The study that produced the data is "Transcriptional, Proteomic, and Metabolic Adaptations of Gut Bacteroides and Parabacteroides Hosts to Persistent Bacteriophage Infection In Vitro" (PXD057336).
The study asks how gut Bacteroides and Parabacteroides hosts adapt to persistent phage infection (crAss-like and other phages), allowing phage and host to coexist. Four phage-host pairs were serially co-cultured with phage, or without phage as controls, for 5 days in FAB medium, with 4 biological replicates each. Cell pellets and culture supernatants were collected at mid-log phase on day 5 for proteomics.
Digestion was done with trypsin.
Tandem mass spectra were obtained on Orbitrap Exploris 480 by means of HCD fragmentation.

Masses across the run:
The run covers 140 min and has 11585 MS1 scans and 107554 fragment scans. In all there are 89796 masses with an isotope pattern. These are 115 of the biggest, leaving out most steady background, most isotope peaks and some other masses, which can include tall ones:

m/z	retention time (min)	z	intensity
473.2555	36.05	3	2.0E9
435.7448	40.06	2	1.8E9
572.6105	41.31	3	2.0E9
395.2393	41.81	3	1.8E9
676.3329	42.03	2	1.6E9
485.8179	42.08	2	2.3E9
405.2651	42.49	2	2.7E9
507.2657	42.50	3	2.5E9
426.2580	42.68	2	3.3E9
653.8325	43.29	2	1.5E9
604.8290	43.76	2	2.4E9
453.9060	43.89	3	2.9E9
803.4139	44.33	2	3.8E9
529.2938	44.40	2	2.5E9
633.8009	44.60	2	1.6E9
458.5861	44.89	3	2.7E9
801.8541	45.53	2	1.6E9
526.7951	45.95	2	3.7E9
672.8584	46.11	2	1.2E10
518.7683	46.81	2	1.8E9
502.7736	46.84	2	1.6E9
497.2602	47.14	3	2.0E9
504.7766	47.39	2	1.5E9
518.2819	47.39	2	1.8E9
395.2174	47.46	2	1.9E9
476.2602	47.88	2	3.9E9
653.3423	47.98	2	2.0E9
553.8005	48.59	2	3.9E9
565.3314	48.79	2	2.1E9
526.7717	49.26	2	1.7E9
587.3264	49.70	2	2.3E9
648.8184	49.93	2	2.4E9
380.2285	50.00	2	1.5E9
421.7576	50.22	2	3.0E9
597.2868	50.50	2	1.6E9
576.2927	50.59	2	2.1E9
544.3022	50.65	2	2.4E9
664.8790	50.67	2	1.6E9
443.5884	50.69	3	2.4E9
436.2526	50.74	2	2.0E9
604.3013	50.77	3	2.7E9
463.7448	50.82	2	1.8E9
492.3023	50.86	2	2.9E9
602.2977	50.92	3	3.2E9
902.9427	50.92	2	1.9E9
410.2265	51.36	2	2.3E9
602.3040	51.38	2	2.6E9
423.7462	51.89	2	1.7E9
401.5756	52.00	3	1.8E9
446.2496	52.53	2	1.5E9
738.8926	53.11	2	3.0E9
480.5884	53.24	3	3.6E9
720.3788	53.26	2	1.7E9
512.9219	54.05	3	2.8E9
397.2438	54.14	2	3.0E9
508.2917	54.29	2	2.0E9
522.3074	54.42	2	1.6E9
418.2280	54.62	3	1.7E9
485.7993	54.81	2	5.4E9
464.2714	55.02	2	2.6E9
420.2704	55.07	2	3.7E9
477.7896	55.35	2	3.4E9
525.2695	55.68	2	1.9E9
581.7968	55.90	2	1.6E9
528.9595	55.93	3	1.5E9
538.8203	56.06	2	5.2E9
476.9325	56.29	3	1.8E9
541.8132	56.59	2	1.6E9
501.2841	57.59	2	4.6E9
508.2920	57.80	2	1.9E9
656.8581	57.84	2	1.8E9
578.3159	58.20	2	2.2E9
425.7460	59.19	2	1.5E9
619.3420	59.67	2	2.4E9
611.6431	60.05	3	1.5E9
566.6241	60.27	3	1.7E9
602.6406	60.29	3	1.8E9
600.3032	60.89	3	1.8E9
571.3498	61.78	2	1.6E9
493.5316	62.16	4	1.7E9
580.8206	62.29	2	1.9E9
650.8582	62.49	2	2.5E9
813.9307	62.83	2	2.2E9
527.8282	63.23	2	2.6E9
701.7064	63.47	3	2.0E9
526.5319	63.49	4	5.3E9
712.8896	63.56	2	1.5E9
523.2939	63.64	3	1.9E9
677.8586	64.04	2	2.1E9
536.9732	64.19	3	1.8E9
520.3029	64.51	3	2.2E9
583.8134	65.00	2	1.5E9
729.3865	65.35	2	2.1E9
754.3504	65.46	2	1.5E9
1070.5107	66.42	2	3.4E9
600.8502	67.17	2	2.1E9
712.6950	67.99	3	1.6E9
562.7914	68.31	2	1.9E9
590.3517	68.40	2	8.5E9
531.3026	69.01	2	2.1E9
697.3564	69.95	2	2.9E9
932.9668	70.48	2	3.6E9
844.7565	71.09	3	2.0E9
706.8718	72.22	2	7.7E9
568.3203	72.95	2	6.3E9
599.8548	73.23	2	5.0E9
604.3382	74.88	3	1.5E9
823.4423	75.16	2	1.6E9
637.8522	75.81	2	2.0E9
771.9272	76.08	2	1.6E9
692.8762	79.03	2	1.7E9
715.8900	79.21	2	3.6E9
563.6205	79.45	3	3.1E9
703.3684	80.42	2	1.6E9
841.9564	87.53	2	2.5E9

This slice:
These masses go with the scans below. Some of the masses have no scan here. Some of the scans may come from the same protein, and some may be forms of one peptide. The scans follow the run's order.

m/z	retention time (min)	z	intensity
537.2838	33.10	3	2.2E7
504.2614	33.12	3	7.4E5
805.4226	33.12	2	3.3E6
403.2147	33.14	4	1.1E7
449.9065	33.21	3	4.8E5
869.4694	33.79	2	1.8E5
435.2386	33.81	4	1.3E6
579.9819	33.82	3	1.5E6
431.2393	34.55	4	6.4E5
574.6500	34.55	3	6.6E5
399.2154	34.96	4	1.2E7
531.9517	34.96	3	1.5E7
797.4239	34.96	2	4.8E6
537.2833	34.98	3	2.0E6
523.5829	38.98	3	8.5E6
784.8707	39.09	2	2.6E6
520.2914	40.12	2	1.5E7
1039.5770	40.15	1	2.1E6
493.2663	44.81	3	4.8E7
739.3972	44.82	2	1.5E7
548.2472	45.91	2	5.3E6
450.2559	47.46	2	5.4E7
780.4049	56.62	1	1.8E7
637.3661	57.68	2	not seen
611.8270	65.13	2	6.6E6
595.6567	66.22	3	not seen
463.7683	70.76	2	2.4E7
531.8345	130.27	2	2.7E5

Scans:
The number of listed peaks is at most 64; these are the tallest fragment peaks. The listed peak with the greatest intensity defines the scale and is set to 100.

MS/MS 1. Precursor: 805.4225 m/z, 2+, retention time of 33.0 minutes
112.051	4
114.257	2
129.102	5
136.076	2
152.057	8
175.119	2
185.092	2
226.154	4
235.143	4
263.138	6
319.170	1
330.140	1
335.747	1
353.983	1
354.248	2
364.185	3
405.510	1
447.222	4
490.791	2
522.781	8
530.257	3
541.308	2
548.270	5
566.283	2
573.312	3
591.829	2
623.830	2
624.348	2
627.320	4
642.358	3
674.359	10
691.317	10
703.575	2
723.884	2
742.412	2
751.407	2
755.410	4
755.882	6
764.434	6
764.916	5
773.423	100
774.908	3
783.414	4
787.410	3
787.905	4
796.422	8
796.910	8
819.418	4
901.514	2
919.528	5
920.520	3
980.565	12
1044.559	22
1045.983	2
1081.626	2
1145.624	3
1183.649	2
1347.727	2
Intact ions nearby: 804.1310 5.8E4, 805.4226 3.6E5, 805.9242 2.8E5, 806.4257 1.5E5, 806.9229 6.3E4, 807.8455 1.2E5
Candidates:
#1 VYTTTPKKPNSAM[Oxidation]R - 0.99
Ion assignments: 773.423 b7-H2O; 1044.559 y9; 980.565 y9-CH4SO; 674.359 y12 2+; 691.317 y6; 522.781 y9 2+; 796.422 p-H2O 2+; 796.910 p-NH3 2+; 755.882 y13 2+; 263.138 b2; 919.528 b8; 548.270 b5-H2O; 447.222 b4-H2O; 627.320 y6-CH4SO; 226.154 internal PK; 235.143 a2; 819.418 y7; 642.358 y12-CH4SO 2+; 364.185 b3; 573.312 y10 2+; 1145.624 y10; 175.119 y1; 623.830 y11 2+; 136.076 immonium Y; 541.308 y10-CH4SO 2+; 901.514 b8-H2O; 1347.727 y12; 566.283 b5; 723.884 y13-CH4SO 2+; 354.248 internal PKK

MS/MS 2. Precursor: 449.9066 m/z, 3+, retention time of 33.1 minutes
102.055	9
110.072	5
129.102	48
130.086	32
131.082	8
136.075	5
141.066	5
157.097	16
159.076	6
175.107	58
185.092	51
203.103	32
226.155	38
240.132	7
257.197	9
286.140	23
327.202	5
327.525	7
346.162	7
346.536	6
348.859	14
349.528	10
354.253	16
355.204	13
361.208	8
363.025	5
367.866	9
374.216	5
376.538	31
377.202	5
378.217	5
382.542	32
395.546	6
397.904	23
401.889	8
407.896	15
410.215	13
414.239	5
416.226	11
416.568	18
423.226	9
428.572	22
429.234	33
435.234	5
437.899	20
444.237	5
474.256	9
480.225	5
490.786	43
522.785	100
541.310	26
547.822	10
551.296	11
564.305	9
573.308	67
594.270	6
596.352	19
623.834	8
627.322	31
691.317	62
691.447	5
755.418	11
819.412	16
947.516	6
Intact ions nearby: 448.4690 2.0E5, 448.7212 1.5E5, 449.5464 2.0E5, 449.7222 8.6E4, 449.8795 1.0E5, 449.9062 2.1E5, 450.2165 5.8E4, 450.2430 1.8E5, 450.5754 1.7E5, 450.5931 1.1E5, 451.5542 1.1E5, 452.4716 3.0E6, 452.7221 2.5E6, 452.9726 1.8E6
Relative to scan 1, the neutral mass is about 262.13 Da lighter. Recurring here: scan 1's y6, y7, y9 2+, y10 2+ and y11 2+.
Candidates:
#1 TTTPKKPNSAM[Oxidation]R - 0.99
Ion assignments: 522.785 y9 2+; 573.308 y10 2+; 691.317 y6; 175.107 a2; 185.092 b2-H2O; 490.786 y9-CH4SO 2+; 226.155 internal PK; 203.103 b2; 382.542 y10 3+; 627.322 y6-CH4SO; 541.310 y10-CH4SO 2+; 286.140 b3-H2O; 428.572 p-CH4SO 3+; 354.253 internal PKK; 819.412 y7; 348.859 y9 3+; 410.215 y7 2+; 416.226 y11 3+; 755.418 y7-CH4SO; 474.256 y8 2+; 257.197 internal KK; 564.305 y10-H2O 2+; 131.082 internal SA-CO; 623.834 y11 2+; 346.162 y6 2+; 594.270 y5; 947.516 y8; 159.076 internal SA; 444.237 p-NH3 3+; 141.066 internal SA-H2O; 480.225 y4; 327.202 internal TPK

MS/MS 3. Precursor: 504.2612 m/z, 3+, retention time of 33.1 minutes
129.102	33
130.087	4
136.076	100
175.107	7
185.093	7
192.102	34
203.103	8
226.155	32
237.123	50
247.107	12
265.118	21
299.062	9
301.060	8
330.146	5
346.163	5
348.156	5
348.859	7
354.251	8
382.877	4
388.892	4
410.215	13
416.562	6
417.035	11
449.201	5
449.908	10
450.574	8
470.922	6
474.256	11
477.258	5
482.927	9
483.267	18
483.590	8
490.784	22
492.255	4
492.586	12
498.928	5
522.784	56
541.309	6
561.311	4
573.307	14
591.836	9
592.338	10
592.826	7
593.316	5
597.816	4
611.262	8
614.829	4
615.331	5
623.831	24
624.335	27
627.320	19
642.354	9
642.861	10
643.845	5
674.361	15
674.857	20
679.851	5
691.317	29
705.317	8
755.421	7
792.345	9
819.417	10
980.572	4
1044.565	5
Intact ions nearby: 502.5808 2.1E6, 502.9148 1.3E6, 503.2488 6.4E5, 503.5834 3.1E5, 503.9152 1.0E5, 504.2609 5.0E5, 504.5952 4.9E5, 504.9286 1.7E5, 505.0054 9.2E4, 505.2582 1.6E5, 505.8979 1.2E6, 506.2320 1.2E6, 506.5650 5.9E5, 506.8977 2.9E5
Compared with scan 1, the neutral mass is about 99.07 Da lighter. The two peak together, so the shorter may have broken off the longer in the ion source. Shared peaks include scan 1's y6, y7, y9, y9 2+, y10 2+, y11 2+ and y12 2+. Moved by the same mass: scan 1's b3 to 265.118 (b2 here).
Candidates:
#1 YTTTPKKPNSAM[Oxidation]R - 0.95
Ion assignments: 136.076 immonium Y; 522.784 y9 2+; 237.123 a2; 226.155 internal PK; 691.317 y6; 624.335 y11 2+ iso1; 623.831 y11 2+; 490.784 y9-CH4SO 2+; 265.118 b2; 674.857 y12 2+ iso1; 627.320 y6-CH4SO; 674.361 y12 2+; 573.307 y10 2+; 410.215 y7 2+; 247.107 b2-H2O; 474.256 y8 2+; 449.908 y12 3+; 642.861 y12-CH4SO 2+ iso1; 819.417 y7; 592.338 y11-CH4SO 2+ iso1; 642.354 y12-CH4SO 2+; 482.927 p-CH4SO 3+; 591.836 y11-CH4SO 2+; 354.251 internal PKK; 203.103 internal TT; 185.093 internal TT-H2O; 755.421 y7-CH4SO; 175.107 internal TT-CO; 541.309 y10-CH4SO 2+; 615.331 y11-H2O 2+ iso1; 1044.565 y9; 346.163 y6 2+; 348.156 b3-H2O; 449.201 b4-H2O; 614.829 y11-H2O 2+

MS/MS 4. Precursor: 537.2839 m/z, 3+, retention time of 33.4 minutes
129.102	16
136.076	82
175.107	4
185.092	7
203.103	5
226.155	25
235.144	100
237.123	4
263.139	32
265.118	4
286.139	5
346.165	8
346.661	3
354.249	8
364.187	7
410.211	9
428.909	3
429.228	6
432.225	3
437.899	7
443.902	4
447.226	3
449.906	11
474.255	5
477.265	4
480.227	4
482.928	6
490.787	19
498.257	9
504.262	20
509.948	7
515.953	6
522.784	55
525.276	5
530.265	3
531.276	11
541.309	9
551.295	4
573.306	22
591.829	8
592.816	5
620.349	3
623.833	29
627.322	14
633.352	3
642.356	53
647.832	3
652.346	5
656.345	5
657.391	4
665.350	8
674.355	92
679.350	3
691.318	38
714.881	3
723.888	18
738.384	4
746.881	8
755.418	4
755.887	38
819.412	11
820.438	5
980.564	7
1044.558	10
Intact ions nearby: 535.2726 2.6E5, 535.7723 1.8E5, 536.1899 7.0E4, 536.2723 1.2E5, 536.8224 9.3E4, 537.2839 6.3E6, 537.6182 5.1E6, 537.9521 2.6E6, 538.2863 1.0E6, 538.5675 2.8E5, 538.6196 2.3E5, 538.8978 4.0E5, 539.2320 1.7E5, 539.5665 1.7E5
Same neutral mass as scan 1, at another charge and at about the same time. Shared peaks include that scan's y6, y7, y9, y9 2+, y10 2+, y11 2+, y12 2+ and y13 2+.
Candidates:
#1 VYTTTPKKPNSAM[Oxidation]R - 0.99
Ion assignments: 235.144 a2; 674.355 y12 2+; 136.076 immonium Y; 522.784 y9 2+; 642.356 y12-CH4SO 2+; 755.887 y13 2+; 691.318 y6; 263.139 b2; 623.833 y11 2+; 226.155 internal PK; 573.306 y10 2+; 504.262 y13 3+; 490.787 y9-CH4SO 2+; 723.888 y13-CH4SO 2+; 627.322 y6-CH4SO; 531.276 p-H2O 3+; 819.412 y7; 449.906 y12 3+; 1044.558 y9; 541.309 y10-CH4SO 2+; 410.211 y7 2+; 346.165 y6 2+; 591.829 y11-CH4SO 2+; 354.249 internal PKK; 746.881 y13-H2O 2+; 665.350 y12-H2O 2+; 185.092 internal TT-H2O; 980.564 y9-CH4SO; 364.187 b3; 515.953 p-CH4SO 3+; 474.255 y8 2+; 203.103 internal TT; 265.118 internal YT; 175.107 internal TT-CO; 480.227 y4; 237.123 internal YT-CO; 755.418 y7-CH4SO; 447.226 b4-H2O; 530.265 y5-CH4SO

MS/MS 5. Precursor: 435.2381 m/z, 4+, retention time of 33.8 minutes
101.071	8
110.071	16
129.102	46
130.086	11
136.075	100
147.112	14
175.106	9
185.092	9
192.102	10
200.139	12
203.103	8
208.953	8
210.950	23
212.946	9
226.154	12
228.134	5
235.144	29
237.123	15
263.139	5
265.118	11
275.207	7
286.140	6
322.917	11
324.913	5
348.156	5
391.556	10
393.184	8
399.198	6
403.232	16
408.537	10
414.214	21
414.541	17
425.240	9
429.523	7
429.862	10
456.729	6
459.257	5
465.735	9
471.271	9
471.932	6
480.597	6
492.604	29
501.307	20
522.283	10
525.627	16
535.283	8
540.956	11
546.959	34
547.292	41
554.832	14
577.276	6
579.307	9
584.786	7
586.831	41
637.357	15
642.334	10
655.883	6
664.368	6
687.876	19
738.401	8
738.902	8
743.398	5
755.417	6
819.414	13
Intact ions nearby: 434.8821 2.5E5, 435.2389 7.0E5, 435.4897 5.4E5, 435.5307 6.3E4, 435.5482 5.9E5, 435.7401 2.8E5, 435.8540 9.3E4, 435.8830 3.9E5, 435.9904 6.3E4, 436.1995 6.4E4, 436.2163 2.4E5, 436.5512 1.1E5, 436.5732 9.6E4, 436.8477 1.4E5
Relative to scan 1, this peptide measures about 128.09 Da heavier. The peaks in common include that scan's b2. Moved by the same mass, divided by the ion's charge: scan 1's y6 to 819.414 (y7 here), y9 2+ to 586.831 (y10 2+ here), y10 2+ to 637.357 (y11 2+ here), y11 2+ to 687.876 (y12 2+ here), y12 2+ to 738.401 (y13 2+ here).
Candidates:
#1 VYTTTPKKPNSAM[Oxidation]RK - 0.99
Ion assignments: 136.075 immonium Y; 129.102 y1-H2O; 547.292 y14 3+ iso1; 586.831 y10 2+; 546.959 y14 3+; 492.604 y13 3+; 235.144 a2; 687.876 y12 2+; 637.357 y11 2+; 147.112 y1; 554.832 y10-CH4SO 2+; 819.414 y7; 130.086 y1-NH3; 391.556 y10 3+; 425.240 y11 3+; 738.902 y13 2+ iso1; 738.401 y13 2+; 655.883 y12-CH4SO 2+; 755.417 y7-CH4SO; 263.139 b2

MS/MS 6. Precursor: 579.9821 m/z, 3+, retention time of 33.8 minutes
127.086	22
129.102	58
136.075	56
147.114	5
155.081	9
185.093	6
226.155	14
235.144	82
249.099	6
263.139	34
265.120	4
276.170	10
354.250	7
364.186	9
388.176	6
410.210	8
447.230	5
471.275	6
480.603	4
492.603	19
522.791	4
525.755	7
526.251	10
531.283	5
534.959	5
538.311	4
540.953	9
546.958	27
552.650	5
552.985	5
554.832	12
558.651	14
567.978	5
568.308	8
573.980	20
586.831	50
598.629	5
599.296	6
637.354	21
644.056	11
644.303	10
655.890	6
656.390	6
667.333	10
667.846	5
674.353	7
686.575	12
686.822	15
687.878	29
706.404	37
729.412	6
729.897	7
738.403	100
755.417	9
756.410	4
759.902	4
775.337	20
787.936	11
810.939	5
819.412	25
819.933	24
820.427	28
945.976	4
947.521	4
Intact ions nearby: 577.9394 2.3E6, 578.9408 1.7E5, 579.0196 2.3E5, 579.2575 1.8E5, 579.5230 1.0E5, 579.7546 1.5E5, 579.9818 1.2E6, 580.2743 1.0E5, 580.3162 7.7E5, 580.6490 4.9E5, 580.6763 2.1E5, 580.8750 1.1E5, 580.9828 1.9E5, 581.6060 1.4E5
The same neutral mass as scan 5, in a different charge state and at about the same time. Recurring here: that scan's y1, y7, y10 2+, y11 2+, y12 2+, y13 2+, y13 3+ and y14 3+.
Candidates:
#1 VYTTTPKKPNSAM[Oxidation]RK - 0.99
Ion assignments: 738.403 y13 2+; 235.144 a2; 129.102 y1-H2O; 136.075 immonium Y; 586.831 y10 2+; 706.404 y13-CH4SO 2+; 263.139 b2; 687.878 y12 2+; 546.958 y14 3+; 819.412 y7; 819.933 y14 2+; 637.354 y11 2+; 573.980 p-H2O 3+; 492.603 y13 3+; 558.651 p-CH4SO 3+; 226.155 internal PK; 554.832 y10-CH4SO 2+; 787.936 y14-CH4SO 2+; 755.417 y7-CH4SO; 364.186 b3; 410.210 y7 2+; 354.250 internal PKK; 147.114 y1; 538.311 y9 2+; 265.120 internal YT

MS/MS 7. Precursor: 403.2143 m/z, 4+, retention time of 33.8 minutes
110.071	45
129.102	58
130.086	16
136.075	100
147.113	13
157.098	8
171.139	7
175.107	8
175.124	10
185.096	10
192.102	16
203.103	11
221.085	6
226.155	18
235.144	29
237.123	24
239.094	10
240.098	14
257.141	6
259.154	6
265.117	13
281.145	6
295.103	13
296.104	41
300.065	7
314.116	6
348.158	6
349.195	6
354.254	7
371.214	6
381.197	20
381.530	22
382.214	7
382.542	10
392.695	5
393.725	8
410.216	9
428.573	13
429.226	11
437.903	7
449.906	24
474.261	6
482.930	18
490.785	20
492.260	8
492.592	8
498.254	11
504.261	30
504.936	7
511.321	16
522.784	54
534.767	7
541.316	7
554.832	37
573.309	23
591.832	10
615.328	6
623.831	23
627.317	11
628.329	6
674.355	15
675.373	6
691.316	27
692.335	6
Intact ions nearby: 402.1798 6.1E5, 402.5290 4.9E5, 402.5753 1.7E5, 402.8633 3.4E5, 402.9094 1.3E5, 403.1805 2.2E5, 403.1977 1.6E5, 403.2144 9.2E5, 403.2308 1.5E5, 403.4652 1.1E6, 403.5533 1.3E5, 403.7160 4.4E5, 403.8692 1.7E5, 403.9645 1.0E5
The same neutral mass as scan 4, in a different charge state and at about the same time. Recurring here: scan 4's y7 2+, y8 2+, y9 2+, y10 2+, y11 2+, y12 2+, y12 3+ and y13 3+.
Candidates:
#1 VYTTTPKKPNSAM[Oxidation]R - 0.99
Ion assignments: 136.075 immonium Y; 522.784 y9 2+; 504.261 y13 3+; 235.144 a2; 691.316 y6; 449.906 y12 3+; 623.831 y11 2+; 573.309 y10 2+; 490.785 y9-CH4SO 2+; 674.355 y12 2+; 627.317 y6-CH4SO; 591.832 y11-CH4SO 2+; 382.542 y10 3+; 410.216 y7 2+; 474.261 y8 2+

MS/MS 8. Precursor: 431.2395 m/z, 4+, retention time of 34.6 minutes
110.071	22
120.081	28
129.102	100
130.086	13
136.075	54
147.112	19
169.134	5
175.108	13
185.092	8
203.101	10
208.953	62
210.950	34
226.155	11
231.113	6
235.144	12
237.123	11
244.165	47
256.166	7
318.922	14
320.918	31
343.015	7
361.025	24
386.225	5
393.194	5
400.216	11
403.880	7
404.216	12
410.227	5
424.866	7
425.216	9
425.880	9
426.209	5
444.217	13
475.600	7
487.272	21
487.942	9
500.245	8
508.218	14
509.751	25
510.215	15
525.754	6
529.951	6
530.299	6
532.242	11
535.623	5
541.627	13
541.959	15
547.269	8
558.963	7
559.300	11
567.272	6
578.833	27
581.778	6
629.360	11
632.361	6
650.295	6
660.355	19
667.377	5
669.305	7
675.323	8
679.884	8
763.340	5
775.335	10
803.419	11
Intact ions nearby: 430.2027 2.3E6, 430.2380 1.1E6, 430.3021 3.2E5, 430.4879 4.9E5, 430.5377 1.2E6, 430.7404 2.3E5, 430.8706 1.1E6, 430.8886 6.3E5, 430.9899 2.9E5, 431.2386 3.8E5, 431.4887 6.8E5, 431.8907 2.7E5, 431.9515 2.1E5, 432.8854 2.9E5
Relative to scan 5, this peptide measures about 15.99 Da lighter. The peaks in common include scan 5's y1. Moved by the same mass, divided by the ion's charge: scan 5's y7 to 803.419, y10 2+ to 578.833, y10 3+ to 386.225, y11 2+ to 629.360, y12 2+ to 679.884.
Candidates:
#1 VYTTTPKKPNSAMRK - 0.99
Ion assignments: 129.102 y1-H2O; 136.075 immonium Y; 578.833 y10 2+; 487.272 y13 3+; 147.112 y1; 541.959 y14 3+ iso1; 541.627 y14 3+; 130.086 y1-NH3; 235.144 a2; 803.419 y7; 629.360 y11 2+; 679.884 y12 2+; 386.225 y10 3+

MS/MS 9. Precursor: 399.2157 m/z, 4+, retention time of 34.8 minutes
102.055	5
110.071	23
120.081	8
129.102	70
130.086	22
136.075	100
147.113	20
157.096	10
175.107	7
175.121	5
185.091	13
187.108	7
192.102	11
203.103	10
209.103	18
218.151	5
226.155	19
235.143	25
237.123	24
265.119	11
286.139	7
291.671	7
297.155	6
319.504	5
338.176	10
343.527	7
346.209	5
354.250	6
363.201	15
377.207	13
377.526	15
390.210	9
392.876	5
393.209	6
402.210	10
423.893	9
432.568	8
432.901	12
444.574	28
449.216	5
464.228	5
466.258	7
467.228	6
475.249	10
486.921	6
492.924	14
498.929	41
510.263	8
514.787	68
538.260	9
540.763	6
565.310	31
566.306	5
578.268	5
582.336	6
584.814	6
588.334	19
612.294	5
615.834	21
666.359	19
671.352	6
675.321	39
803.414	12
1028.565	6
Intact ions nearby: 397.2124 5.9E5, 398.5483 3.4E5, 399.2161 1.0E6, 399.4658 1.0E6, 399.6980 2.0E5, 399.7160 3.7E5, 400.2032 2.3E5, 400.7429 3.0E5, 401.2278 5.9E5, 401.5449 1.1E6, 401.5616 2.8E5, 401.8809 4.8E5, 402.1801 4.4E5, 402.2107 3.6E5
Compared with scan 7, the neutral mass is about 15.99 Da lighter. Shifted by that mass, divided by the ion's charge: that scan's y6 to 675.321, y7 2+ to 402.210, y8 2+ to 466.258, y9 2+ to 514.787, y10 2+ to 565.310.
Candidates:
#1 VYTTTPKKPNSAMR - 0.99
Ion assignments: 136.075 immonium Y; 514.787 y9 2+; 498.929 y13 3+; 675.321 y6; 565.310 y10 2+; 444.574 y12 3+; 235.143 a2; 237.123 internal YT-CO; 615.834 y11 2+; 666.359 y12 2+; 226.155 internal PK; 185.091 internal TT-H2O; 377.207 y10 3+; 803.414 y7; 265.119 internal YT; 402.210 y7 2+; 203.103 internal TT; 175.107 internal TT-CO; 466.258 y8 2+; 343.527 y9 3+; 393.209 y7-H2O 2+; 354.250 internal PKK; 1028.565 y9; 464.228 y4; 578.268 y5; 175.121 y1

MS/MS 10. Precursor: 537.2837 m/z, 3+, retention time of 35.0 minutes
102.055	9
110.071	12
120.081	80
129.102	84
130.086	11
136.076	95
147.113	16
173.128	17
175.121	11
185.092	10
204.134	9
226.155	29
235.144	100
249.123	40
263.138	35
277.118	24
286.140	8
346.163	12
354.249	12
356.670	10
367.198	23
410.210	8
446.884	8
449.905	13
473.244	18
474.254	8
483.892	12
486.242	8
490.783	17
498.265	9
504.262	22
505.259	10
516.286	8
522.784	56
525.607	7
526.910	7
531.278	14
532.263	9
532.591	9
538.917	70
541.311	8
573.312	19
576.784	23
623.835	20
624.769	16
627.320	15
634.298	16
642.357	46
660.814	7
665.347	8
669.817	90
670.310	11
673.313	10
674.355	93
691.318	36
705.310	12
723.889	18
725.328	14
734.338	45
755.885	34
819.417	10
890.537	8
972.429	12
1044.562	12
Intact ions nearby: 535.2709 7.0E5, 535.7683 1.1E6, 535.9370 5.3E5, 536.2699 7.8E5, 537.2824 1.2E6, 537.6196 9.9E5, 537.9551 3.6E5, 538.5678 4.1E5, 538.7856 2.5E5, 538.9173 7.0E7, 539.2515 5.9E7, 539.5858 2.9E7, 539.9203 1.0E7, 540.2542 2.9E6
The same precursor as scan 4, but 2 min later. Shared peaks include that scan's y9, y9 2+, y10 2+, y11 2+, y12 2+, y12 3+, y13 2+ and y13 3+.
Candidates:
#1 VYTTTPKKPNSAM[Oxidation]R - 0.99
Ion assignments: 235.144 a2; 136.076 immonium Y; 674.355 y12 2+; 522.784 y9 2+; 642.357 y12-CH4SO 2+; 691.318 y6; 263.138 b2; 755.885 y13 2+; 504.262 y13 3+; 623.835 y11 2+; 573.312 y10 2+; 723.889 y13-CH4SO 2+; 490.783 y9-CH4SO 2+; 627.320 y6-CH4SO; 531.278 p-H2O 3+; 449.905 y12 3+; 1044.562 y9; 346.163 y6 2+; 354.249 internal PKK; 175.121 y1; 673.313 y6-H2O; 819.417 y7; 474.254 y8 2+; 541.311 y10-CH4SO 2+; 410.210 y7 2+; 665.347 y12-H2O 2+

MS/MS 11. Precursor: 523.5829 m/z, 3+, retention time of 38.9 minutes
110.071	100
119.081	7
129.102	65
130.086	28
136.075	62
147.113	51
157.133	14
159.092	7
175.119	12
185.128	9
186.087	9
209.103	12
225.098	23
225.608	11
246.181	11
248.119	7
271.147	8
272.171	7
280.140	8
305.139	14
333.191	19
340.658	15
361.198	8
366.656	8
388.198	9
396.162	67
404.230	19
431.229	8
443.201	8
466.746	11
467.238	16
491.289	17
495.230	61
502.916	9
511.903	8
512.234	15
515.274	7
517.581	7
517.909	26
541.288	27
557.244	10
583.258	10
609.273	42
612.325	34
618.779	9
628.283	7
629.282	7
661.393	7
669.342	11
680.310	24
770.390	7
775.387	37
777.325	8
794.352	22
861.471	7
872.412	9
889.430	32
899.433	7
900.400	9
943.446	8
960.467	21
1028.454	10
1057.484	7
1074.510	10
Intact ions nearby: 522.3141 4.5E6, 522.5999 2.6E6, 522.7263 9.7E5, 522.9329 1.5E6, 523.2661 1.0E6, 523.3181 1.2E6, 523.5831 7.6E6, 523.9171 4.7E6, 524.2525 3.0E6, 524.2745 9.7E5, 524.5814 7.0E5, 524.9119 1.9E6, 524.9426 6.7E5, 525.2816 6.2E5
Candidates:
#1 HSGNVNANYAHAWK - 0.99
Ion assignments: 110.071 immonium H; 396.162 b4; 129.102 y1-H2O; 136.075 immonium Y; 495.230 b5; 147.113 y1; 609.273 b6; 775.387 y6; 612.325 y5; 889.430 y7; 130.086 y1-NH3; 541.288 y4; 517.909 p-NH3 3+; 680.310 b7; 225.098 b2; 794.352 b8; 960.467 y8; 333.191 y2; 404.230 y3; 467.238 a5; 340.658 b7 2+; 305.139 b6 2+; 209.103 internal AH; 1074.510 y9; 583.258 b11 2+; 1028.454 b10; 186.087 internal NA; 388.198 y6 2+; 618.779 b12 2+; 872.412 y7-NH3; 280.140 internal AHA; 777.325 b8-NH3; 271.147 y4 2+; 443.201 internal YAHA; 943.446 y8-NH3; 517.581 p-H2O 3+; 159.092 immonium W; 248.119 b5 2+; 1057.484 y9-NH3

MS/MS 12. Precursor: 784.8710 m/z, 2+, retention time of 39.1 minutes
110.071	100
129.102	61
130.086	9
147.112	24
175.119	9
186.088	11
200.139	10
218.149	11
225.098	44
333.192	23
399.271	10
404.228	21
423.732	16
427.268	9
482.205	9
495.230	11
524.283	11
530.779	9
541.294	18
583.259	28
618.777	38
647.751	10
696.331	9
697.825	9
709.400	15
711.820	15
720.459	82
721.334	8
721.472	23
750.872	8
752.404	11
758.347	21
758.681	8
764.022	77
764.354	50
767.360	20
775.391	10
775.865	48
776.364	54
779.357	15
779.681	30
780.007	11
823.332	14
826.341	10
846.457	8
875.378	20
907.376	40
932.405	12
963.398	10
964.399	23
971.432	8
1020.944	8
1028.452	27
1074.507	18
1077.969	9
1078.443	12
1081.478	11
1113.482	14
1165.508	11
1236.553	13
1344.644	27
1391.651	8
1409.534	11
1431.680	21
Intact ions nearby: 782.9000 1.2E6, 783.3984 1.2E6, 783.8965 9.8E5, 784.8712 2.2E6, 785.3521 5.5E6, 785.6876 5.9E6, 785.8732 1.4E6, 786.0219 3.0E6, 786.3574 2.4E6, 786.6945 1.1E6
Same neutral mass as scan 11, in a different charge state and at about the same time. Recurring here: that scan's b10, b11 2+, b12 2+, y1, y2, y3, y6 and y9.
Candidates:
#1 HSGNVNANYAHAWK - 0.99
Ion assignments: 110.071 immonium H; 129.102 y1-H2O; 776.364 p-NH3 2+; 775.865 p-H2O 2+; 225.098 b2; 618.777 b12 2+; 583.259 b11 2+; 1028.452 b10; 1344.644 y12; 147.112 y1; 333.192 y2; 1431.680 y13; 404.228 y3; 1074.507 y9; 711.820 b13 2+; 1236.553 b12; 1165.508 b11; 495.230 b5; 186.088 internal NA; 775.391 y6; 130.086 y1-NH3
Another precursor seems to contribute: KANINPAHVDSEDHMESNM[Oxidation]AK, 3+, precursor 785.35. Ions: 200.139 b2; 218.149 y2; 427.268 b4; 709.400 b7; 826.341 y7; 846.457 b8; 963.398 y8; 1391.651 b13; 1409.534 y12

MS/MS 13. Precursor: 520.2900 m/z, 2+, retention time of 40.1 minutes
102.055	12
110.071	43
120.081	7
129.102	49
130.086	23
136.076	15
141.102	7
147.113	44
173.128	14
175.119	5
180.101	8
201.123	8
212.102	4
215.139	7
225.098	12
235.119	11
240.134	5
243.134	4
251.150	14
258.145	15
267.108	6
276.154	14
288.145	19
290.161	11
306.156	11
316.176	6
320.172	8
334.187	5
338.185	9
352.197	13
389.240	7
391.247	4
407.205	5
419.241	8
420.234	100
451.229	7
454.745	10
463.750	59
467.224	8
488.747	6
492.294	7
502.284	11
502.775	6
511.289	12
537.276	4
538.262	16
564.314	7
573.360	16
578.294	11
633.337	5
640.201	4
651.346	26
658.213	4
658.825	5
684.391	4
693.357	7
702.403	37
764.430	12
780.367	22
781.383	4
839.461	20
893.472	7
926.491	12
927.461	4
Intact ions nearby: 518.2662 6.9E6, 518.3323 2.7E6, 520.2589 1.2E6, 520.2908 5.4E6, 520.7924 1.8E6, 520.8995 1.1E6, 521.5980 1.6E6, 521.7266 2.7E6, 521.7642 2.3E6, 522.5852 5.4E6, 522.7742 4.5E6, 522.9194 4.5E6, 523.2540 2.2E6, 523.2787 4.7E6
Candidates:
#1 LSHEALLEK - 0.99
Ion assignments: 420.234 y7 2+; 463.750 y8 2+; 129.102 y1-H2O; 147.113 y1; 110.071 immonium H; 702.403 y6; 651.346 b6; 130.086 y1-NH3; 839.461 y7; 538.262 b5; 573.360 y5; 258.145 y2-H2O; 276.154 y2; 173.128 a2; 102.055 immonium E; 511.289 p-H2O 2+; 926.491 y8; 764.430 b7; 225.098 internal SH; 454.745 y8-H2O 2+; 338.185 b3; 201.123 b2; 320.172 b3-H2O; 467.224 b4; 893.472 b8; 451.229 internal HEAL; 389.240 y3; 215.139 internal LE-CO; 267.108 internal HE; 633.337 b6-H2O; 684.391 y6-H2O; 243.134 internal LE

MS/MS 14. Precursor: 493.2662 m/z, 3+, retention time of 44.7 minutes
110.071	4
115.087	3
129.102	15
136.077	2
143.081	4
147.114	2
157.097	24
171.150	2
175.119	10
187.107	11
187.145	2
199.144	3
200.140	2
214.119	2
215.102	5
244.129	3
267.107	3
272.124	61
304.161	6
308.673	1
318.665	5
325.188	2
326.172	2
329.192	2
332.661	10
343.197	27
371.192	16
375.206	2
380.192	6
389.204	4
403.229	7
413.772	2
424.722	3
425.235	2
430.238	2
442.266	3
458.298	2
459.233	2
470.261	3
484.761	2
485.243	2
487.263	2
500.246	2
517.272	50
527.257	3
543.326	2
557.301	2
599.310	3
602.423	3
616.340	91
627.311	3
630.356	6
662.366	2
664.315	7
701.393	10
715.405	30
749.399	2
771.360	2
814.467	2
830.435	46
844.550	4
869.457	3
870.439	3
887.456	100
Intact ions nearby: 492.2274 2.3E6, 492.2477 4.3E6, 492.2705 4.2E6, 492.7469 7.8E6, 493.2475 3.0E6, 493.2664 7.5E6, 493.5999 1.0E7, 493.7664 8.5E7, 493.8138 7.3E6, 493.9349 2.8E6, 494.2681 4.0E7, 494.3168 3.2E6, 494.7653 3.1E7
Candidates:
#1 RPDASHLASLTPGR - 0.99
Ion assignments: 175.119 y1; 701.393 y7; 332.661 b6 2+; 664.315 b6; 630.356 y6; 110.071 immonium H; 389.204 b7 2+; 527.257 b5; 424.722 b8 2+; 487.263 p-H2O 3+; 329.192 y3; 459.233 b9-H2O 2+; 430.238 y4; 543.326 y5
Another precursor seems to contribute: VGDVVNVER, 2+, precursor 493.77. Ions: 157.097 b2; 272.124 b3; 304.161 y2; 371.192 b4; 403.229 y3; 470.261 b5; 517.272 y4; 616.340 y5; 715.405 y6; 830.435 y7; 887.456 y8

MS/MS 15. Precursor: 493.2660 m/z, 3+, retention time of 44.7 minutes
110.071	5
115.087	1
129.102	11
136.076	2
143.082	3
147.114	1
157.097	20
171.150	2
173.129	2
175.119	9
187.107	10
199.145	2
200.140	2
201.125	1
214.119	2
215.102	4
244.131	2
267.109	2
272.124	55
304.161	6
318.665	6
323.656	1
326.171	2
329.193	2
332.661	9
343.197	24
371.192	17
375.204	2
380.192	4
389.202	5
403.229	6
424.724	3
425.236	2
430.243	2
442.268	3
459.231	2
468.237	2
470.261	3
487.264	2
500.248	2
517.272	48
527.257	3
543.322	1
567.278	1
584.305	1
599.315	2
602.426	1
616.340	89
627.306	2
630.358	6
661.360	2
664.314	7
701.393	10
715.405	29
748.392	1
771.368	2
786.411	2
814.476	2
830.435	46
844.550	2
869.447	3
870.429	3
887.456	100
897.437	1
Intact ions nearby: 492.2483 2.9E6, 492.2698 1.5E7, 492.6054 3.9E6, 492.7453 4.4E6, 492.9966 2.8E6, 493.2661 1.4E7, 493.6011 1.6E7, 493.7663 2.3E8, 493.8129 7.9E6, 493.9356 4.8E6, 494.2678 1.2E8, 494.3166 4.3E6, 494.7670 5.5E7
The same precursor as scan 14 and at about the same time. The peaks in common include scan 14's b7 2+, b8 2+, y1, y3, y4, y5, y6 and y7.
Candidates:
#1 RPDASHLASLTPGR - 0.99
Ion assignments: 701.393 y7; 332.661 b6 2+; 175.119 y1; 664.314 b6; 630.358 y6; 389.202 b7 2+; 110.071 immonium H; 527.257 b5; 424.724 b8 2+; 814.476 y8; 487.264 p-H2O 3+; 430.243 y4; 468.237 b9 2+; 329.193 y3; 459.231 b9-H2O 2+; 323.656 b6-H2O 2+; 543.322 y5
Another precursor seems to contribute: VGDVVNVER, 2+, precursor 493.77. Ions: 157.097 b2; 272.124 b3; 304.161 y2; 371.192 b4; 403.229 y3; 470.261 b5; 517.272 y4; 584.305 b6; 616.340 y5; 715.405 y6; 830.435 y7; 887.456 y8

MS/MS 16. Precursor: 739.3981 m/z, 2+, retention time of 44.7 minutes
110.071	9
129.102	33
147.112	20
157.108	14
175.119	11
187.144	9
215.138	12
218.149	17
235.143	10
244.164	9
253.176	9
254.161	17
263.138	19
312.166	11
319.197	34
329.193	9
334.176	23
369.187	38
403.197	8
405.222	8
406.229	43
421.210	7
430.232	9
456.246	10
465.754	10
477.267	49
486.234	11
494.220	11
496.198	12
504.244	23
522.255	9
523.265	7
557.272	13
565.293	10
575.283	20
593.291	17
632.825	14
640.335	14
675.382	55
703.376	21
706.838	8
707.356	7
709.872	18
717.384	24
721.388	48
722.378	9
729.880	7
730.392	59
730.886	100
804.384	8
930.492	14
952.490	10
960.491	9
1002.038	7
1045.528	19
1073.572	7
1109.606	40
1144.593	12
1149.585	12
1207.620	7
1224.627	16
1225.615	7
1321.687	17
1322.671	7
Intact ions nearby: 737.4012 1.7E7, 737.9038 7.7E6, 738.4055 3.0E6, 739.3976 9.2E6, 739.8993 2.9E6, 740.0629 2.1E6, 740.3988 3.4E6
Candidates:
#1 RPDASHLASLTPGR - 0.90
Ion assignments: 730.886 p-NH3 2+; 730.392 p-H2O 2+; 1109.606 y11; 369.187 b3; 254.161 b2; 1321.687 y13; 1224.627 y12; 157.108 y1-H2O; 175.119 y1; 312.166 y3-NH3; 110.071 immonium H; 329.193 y3

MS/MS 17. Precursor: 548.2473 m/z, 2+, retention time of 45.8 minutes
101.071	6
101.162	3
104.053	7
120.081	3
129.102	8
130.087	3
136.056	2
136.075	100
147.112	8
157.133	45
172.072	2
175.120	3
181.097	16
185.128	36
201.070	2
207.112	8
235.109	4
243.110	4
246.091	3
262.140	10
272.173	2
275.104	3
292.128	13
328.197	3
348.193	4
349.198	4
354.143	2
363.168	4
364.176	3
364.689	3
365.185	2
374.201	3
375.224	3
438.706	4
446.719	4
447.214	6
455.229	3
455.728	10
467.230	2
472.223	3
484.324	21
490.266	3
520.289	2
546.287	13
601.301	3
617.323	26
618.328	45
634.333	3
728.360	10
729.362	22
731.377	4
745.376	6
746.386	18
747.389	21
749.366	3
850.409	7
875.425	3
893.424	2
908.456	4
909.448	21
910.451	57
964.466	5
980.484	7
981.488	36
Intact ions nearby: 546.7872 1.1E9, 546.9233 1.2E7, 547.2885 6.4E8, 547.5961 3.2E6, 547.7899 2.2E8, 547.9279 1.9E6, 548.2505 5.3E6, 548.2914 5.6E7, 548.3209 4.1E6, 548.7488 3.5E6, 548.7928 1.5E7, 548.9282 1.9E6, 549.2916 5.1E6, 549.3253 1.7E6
Candidates:
#1 MNTN[Deamidated]NFTPR - 0.80
#2 MNTNN[Deamidated]FTPR - 0.05
Positional isomers that this scan does not fully resolve.
Ion assignments, assuming the first: 104.053 immonium M; 850.409 y7; 749.366 y6; 634.333 y5; 175.120 y1; 246.091 b2; 120.081 immonium F; 272.173 y2; 520.289 y4

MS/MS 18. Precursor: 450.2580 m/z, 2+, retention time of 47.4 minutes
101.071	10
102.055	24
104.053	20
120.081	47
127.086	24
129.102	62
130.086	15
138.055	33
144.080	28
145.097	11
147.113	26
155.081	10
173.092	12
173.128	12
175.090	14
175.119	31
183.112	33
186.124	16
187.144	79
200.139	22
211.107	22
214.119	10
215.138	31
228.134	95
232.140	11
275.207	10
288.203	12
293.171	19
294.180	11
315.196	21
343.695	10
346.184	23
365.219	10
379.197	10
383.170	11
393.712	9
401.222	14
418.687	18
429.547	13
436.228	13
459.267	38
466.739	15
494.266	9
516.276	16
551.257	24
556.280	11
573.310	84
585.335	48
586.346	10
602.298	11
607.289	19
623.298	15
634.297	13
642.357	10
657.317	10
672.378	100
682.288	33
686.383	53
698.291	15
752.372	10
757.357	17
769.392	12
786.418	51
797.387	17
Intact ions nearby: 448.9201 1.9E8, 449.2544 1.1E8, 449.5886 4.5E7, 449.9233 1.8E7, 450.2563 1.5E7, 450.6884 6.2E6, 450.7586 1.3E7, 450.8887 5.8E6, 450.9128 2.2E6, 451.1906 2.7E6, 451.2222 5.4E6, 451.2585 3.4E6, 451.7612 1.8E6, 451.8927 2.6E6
Candidates:
#1 LNVNLNGR - 0.99
Ion assignments: 672.378 y6; 228.134 b2; 573.310 y5; 786.418 y7; 459.267 y4; 175.119 y1; 346.184 y3; 200.139 a2; 211.107 b2-NH3; 769.392 y7-NH3; 556.280 y5-NH3; 232.140 y2; 393.712 y7 2+

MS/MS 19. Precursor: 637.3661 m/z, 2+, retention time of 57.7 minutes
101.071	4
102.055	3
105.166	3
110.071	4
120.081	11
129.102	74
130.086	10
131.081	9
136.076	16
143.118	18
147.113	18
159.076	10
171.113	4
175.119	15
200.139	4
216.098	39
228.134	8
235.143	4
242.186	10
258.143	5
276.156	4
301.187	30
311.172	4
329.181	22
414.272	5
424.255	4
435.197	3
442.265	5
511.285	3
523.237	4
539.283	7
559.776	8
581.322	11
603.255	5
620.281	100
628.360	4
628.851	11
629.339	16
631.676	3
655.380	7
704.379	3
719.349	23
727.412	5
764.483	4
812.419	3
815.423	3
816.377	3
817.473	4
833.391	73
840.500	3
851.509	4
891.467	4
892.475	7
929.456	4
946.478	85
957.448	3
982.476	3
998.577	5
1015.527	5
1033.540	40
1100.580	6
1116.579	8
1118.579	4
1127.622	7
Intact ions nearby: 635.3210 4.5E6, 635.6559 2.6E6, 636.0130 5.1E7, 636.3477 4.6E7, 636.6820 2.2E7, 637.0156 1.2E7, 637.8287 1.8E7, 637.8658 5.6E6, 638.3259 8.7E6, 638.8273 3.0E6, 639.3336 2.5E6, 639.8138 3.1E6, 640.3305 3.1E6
Candidates:
#1 RLPVGIQSFEK - 0.90
Ion assignments: 129.102 y1-H2O; 147.113 y1; 628.851 p-NH3 2+; 120.081 immonium F; 130.086 y1-NH3; 1127.622 b10; 998.577 b9; 258.143 y2-H2O; 851.509 b8; 276.156 y2; 101.071 immonium Q; 764.483 b7; 628.360 p-H2O 2+; 102.055 immonium E
Another precursor seems to contribute: SAGILNVPC[Carbamidomethyl]STR, 2+, precursor 637.83. Ions: 159.076 b2; 175.119 y1; 216.098 b3; 329.181 b4; 442.265 b5; 620.281 y5; 655.380 b7; 719.349 y6; 833.391 y7; 946.478 y8; 1116.579 y10

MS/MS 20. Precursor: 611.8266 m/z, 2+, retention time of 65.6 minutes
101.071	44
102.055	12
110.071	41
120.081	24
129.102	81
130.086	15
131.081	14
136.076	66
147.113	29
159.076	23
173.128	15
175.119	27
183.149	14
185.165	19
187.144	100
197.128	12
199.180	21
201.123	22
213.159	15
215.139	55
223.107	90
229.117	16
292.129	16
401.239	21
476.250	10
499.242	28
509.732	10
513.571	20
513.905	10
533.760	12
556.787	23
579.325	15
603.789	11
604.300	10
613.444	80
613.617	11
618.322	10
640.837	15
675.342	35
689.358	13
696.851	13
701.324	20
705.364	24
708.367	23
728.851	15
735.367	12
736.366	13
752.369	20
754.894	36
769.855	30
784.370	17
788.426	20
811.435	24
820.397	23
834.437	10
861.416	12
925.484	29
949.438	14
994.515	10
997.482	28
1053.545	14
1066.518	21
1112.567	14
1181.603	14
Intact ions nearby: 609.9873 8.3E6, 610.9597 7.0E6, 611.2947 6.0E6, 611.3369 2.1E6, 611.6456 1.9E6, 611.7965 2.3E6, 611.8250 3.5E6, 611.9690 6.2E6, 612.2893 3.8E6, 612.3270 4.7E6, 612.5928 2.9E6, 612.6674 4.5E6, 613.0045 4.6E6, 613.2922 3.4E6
Candidates:
#1 EVIFEGIYPR - 0.60
Ion assignments: 136.076 immonium Y; 675.342 b6; 175.119 y1; 120.081 immonium F; 201.123 a2; 788.426 b7; 229.117 b2; 102.055 a1; 618.322 b5

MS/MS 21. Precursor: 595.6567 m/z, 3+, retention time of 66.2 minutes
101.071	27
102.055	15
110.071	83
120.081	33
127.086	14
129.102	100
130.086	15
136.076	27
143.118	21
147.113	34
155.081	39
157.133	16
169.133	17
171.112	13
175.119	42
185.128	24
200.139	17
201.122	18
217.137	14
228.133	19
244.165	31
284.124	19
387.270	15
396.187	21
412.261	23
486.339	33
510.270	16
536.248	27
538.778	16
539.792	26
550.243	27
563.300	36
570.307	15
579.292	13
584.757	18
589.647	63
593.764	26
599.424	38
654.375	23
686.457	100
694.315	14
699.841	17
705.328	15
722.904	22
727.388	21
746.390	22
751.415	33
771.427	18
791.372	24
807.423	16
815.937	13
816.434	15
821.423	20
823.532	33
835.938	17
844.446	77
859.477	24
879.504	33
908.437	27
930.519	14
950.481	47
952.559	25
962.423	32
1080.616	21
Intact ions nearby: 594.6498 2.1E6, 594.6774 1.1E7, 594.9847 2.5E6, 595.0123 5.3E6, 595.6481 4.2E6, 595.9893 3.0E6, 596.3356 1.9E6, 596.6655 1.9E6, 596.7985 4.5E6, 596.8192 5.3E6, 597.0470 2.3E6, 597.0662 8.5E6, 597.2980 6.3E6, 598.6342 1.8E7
Candidates:
#1 PGEGHNLQEHSIVLVR - 0.90
Ion assignments: 686.457 y6; 110.071 immonium H; 844.446 y15 2+; 589.647 p-H2O 3+; 175.119 y1; 155.081 b2; 599.424 y5; 563.300 y15 3+; 486.339 y4; 751.415 y13 2+; 962.423 b9; 101.071 immonium Q; 593.764 b11 2+; 952.559 y8; 654.375 y11 2+; 412.261 y7 2+; 722.904 y12 2+; 1080.616 y9; 228.133 internal NL; 284.124 b3; 584.757 b11-H2O 2+; 201.122 internal SI; 835.938 y15-NH3 2+; 699.841 b13 2+; 200.139 internal NL-CO; 807.423 y14-NH3 2+; 705.328 b7; 816.434 y14 2+ iso1; 387.270 y3; 102.055 immonium E; 127.086 a2; 815.937 y14 2+

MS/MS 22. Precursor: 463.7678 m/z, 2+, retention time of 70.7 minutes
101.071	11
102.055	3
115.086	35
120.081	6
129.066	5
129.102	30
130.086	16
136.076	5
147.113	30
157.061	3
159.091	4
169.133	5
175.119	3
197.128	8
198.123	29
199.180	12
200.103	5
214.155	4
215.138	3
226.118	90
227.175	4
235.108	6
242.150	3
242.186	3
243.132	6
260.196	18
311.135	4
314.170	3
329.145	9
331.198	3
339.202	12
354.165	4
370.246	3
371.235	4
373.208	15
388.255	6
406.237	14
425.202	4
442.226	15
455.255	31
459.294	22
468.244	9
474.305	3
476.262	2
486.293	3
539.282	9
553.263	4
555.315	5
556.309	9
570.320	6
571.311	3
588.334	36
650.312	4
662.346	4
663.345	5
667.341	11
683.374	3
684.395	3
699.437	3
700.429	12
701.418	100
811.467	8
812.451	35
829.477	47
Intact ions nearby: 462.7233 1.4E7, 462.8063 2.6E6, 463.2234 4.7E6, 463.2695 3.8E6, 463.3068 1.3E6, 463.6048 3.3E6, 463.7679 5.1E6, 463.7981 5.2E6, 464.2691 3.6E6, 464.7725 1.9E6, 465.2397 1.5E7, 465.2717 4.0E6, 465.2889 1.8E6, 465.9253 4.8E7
Candidates:
#1 PQLEQALK - 0.70
Ion assignments: 701.418 y6; 226.118 b2; 829.477 y7; 588.334 y5; 812.451 y7-NH3; 455.255 p-NH3 2+; 129.102 y1-H2O; 147.113 y1; 198.123 a2; 459.294 y4; 260.196 y2; 130.086 y1-NH3; 442.226 internal LEQA; 406.237 y7-H2O 2+; 339.202 b3; 667.341 b6; 101.071 immonium Q; 468.244 b4; 329.145 internal EQA; 811.467 y7-H2O; 570.320 y5-H2O; 243.132 internal LE; 200.103 internal QA; 311.135 internal EQA-H2O; 650.312 b6-NH3; 214.155 internal QL-CO; 242.150 internal QL; 242.186 y2-H2O; 571.311 y5-NH3; 102.055 immonium E; 215.138 internal LE-CO; 684.395 y6-NH3

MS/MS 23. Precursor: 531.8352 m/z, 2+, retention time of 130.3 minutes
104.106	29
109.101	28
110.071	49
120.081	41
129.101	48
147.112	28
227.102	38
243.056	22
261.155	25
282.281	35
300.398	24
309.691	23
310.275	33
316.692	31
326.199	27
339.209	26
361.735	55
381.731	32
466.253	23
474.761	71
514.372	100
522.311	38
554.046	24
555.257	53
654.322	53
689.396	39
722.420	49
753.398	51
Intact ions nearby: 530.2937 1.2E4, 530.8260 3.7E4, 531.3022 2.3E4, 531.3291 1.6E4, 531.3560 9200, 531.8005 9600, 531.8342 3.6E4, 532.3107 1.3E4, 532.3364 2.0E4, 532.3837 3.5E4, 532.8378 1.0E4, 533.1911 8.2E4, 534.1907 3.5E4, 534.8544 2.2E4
Candidates: no confident match

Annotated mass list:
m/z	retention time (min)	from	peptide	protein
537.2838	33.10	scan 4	VYTTTPKKPNSAM[Oxidation]R	rpsL
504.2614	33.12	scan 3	YTTTPKKPNSAM[Oxidation]R	rpsL
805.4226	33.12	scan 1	VYTTTPKKPNSAM[Oxidation]R	rpsL
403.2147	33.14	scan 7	VYTTTPKKPNSAM[Oxidation]R	rpsL
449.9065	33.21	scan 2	TTTPKKPNSAM[Oxidation]R	rpsL
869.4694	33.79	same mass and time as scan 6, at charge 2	VYTTTPKKPNSAM[Oxidation]RK	rpsL
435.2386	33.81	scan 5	VYTTTPKKPNSAM[Oxidation]RK	rpsL
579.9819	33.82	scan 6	VYTTTPKKPNSAM[Oxidation]RK	rpsL
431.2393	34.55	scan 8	VYTTTPKKPNSAMRK	rpsL
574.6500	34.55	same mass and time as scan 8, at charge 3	VYTTTPKKPNSAMRK	rpsL
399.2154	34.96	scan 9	VYTTTPKKPNSAMR	rpsL
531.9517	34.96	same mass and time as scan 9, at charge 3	VYTTTPKKPNSAMR	rpsL
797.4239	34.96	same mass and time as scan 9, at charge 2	VYTTTPKKPNSAMR	rpsL
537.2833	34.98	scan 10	VYTTTPKKPNSAM[Oxidation]R	rpsL
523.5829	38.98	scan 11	HSGNVNANYAHAWK	TonB-dependent receptor (A0A3E4KT93)
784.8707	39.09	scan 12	HSGNVNANYAHAWK	TonB-dependent receptor (A0A3E4KT93)
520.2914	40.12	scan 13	LSHEALLEK	Putative AAA-ATPase (A0A6N2QUE7)
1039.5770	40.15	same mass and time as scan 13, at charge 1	LSHEALLEK	Putative AAA-ATPase (A0A6N2QUE7)
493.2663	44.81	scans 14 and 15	RPDASHLASLTPGR	TonB-dependent receptor (A0A3E4KT93)
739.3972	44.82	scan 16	RPDASHLASLTPGR	TonB-dependent receptor (A0A3E4KT93)
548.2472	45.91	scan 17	MNTN[Deamidated]NFTPR (site uncertain)	Putative AAA-ATPase (A0A6N2QUE7)
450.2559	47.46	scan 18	LNVNLNGR	TonB-dependent receptor (A0A3E4KT93)
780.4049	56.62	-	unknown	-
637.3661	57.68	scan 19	RLPVGIQSFEK	Putative AAA-ATPase (A0A6N2QUE7)
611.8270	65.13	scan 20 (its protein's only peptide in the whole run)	EVIFEGIYPR (uncertain)	Uncharacterized protein (A0A3L7ZRX5), if the peptide is right (rests on one peptide)
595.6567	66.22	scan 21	PGEGHNLQEHSIVLVR	rpsL
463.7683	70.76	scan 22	PQLEQALK (uncertain)	-
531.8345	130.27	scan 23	unknown	-

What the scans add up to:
- Scans 1, 2, 3, 4, 5, 6, 7, 8, 9, 10 and 21: 5 peptides of Small ribosomal subunit protein uS12 (rpsL, Q8A472, Bacteroides thetaiotaomicron). These scans cover residues 37-51 and 68-83 of its 133 residues.
- Scans 11, 12, 14, 15, 16 and 18: 3 peptides of TonB-dependent receptor (DWX27_09475, A0A3E4KT93, Bacteroides intestinalis). These scans cover residues 573-586, 590-597 and 655-668 of its 680 residues.
- Scans 13, 17 and 19: 3 peptides of Putative AAA-ATPase (BILFYP9_00017, A0A6N2QUE7, Bacteroides intestinalis). These scans cover residues 1-20 and 251-259 of its 532 residues.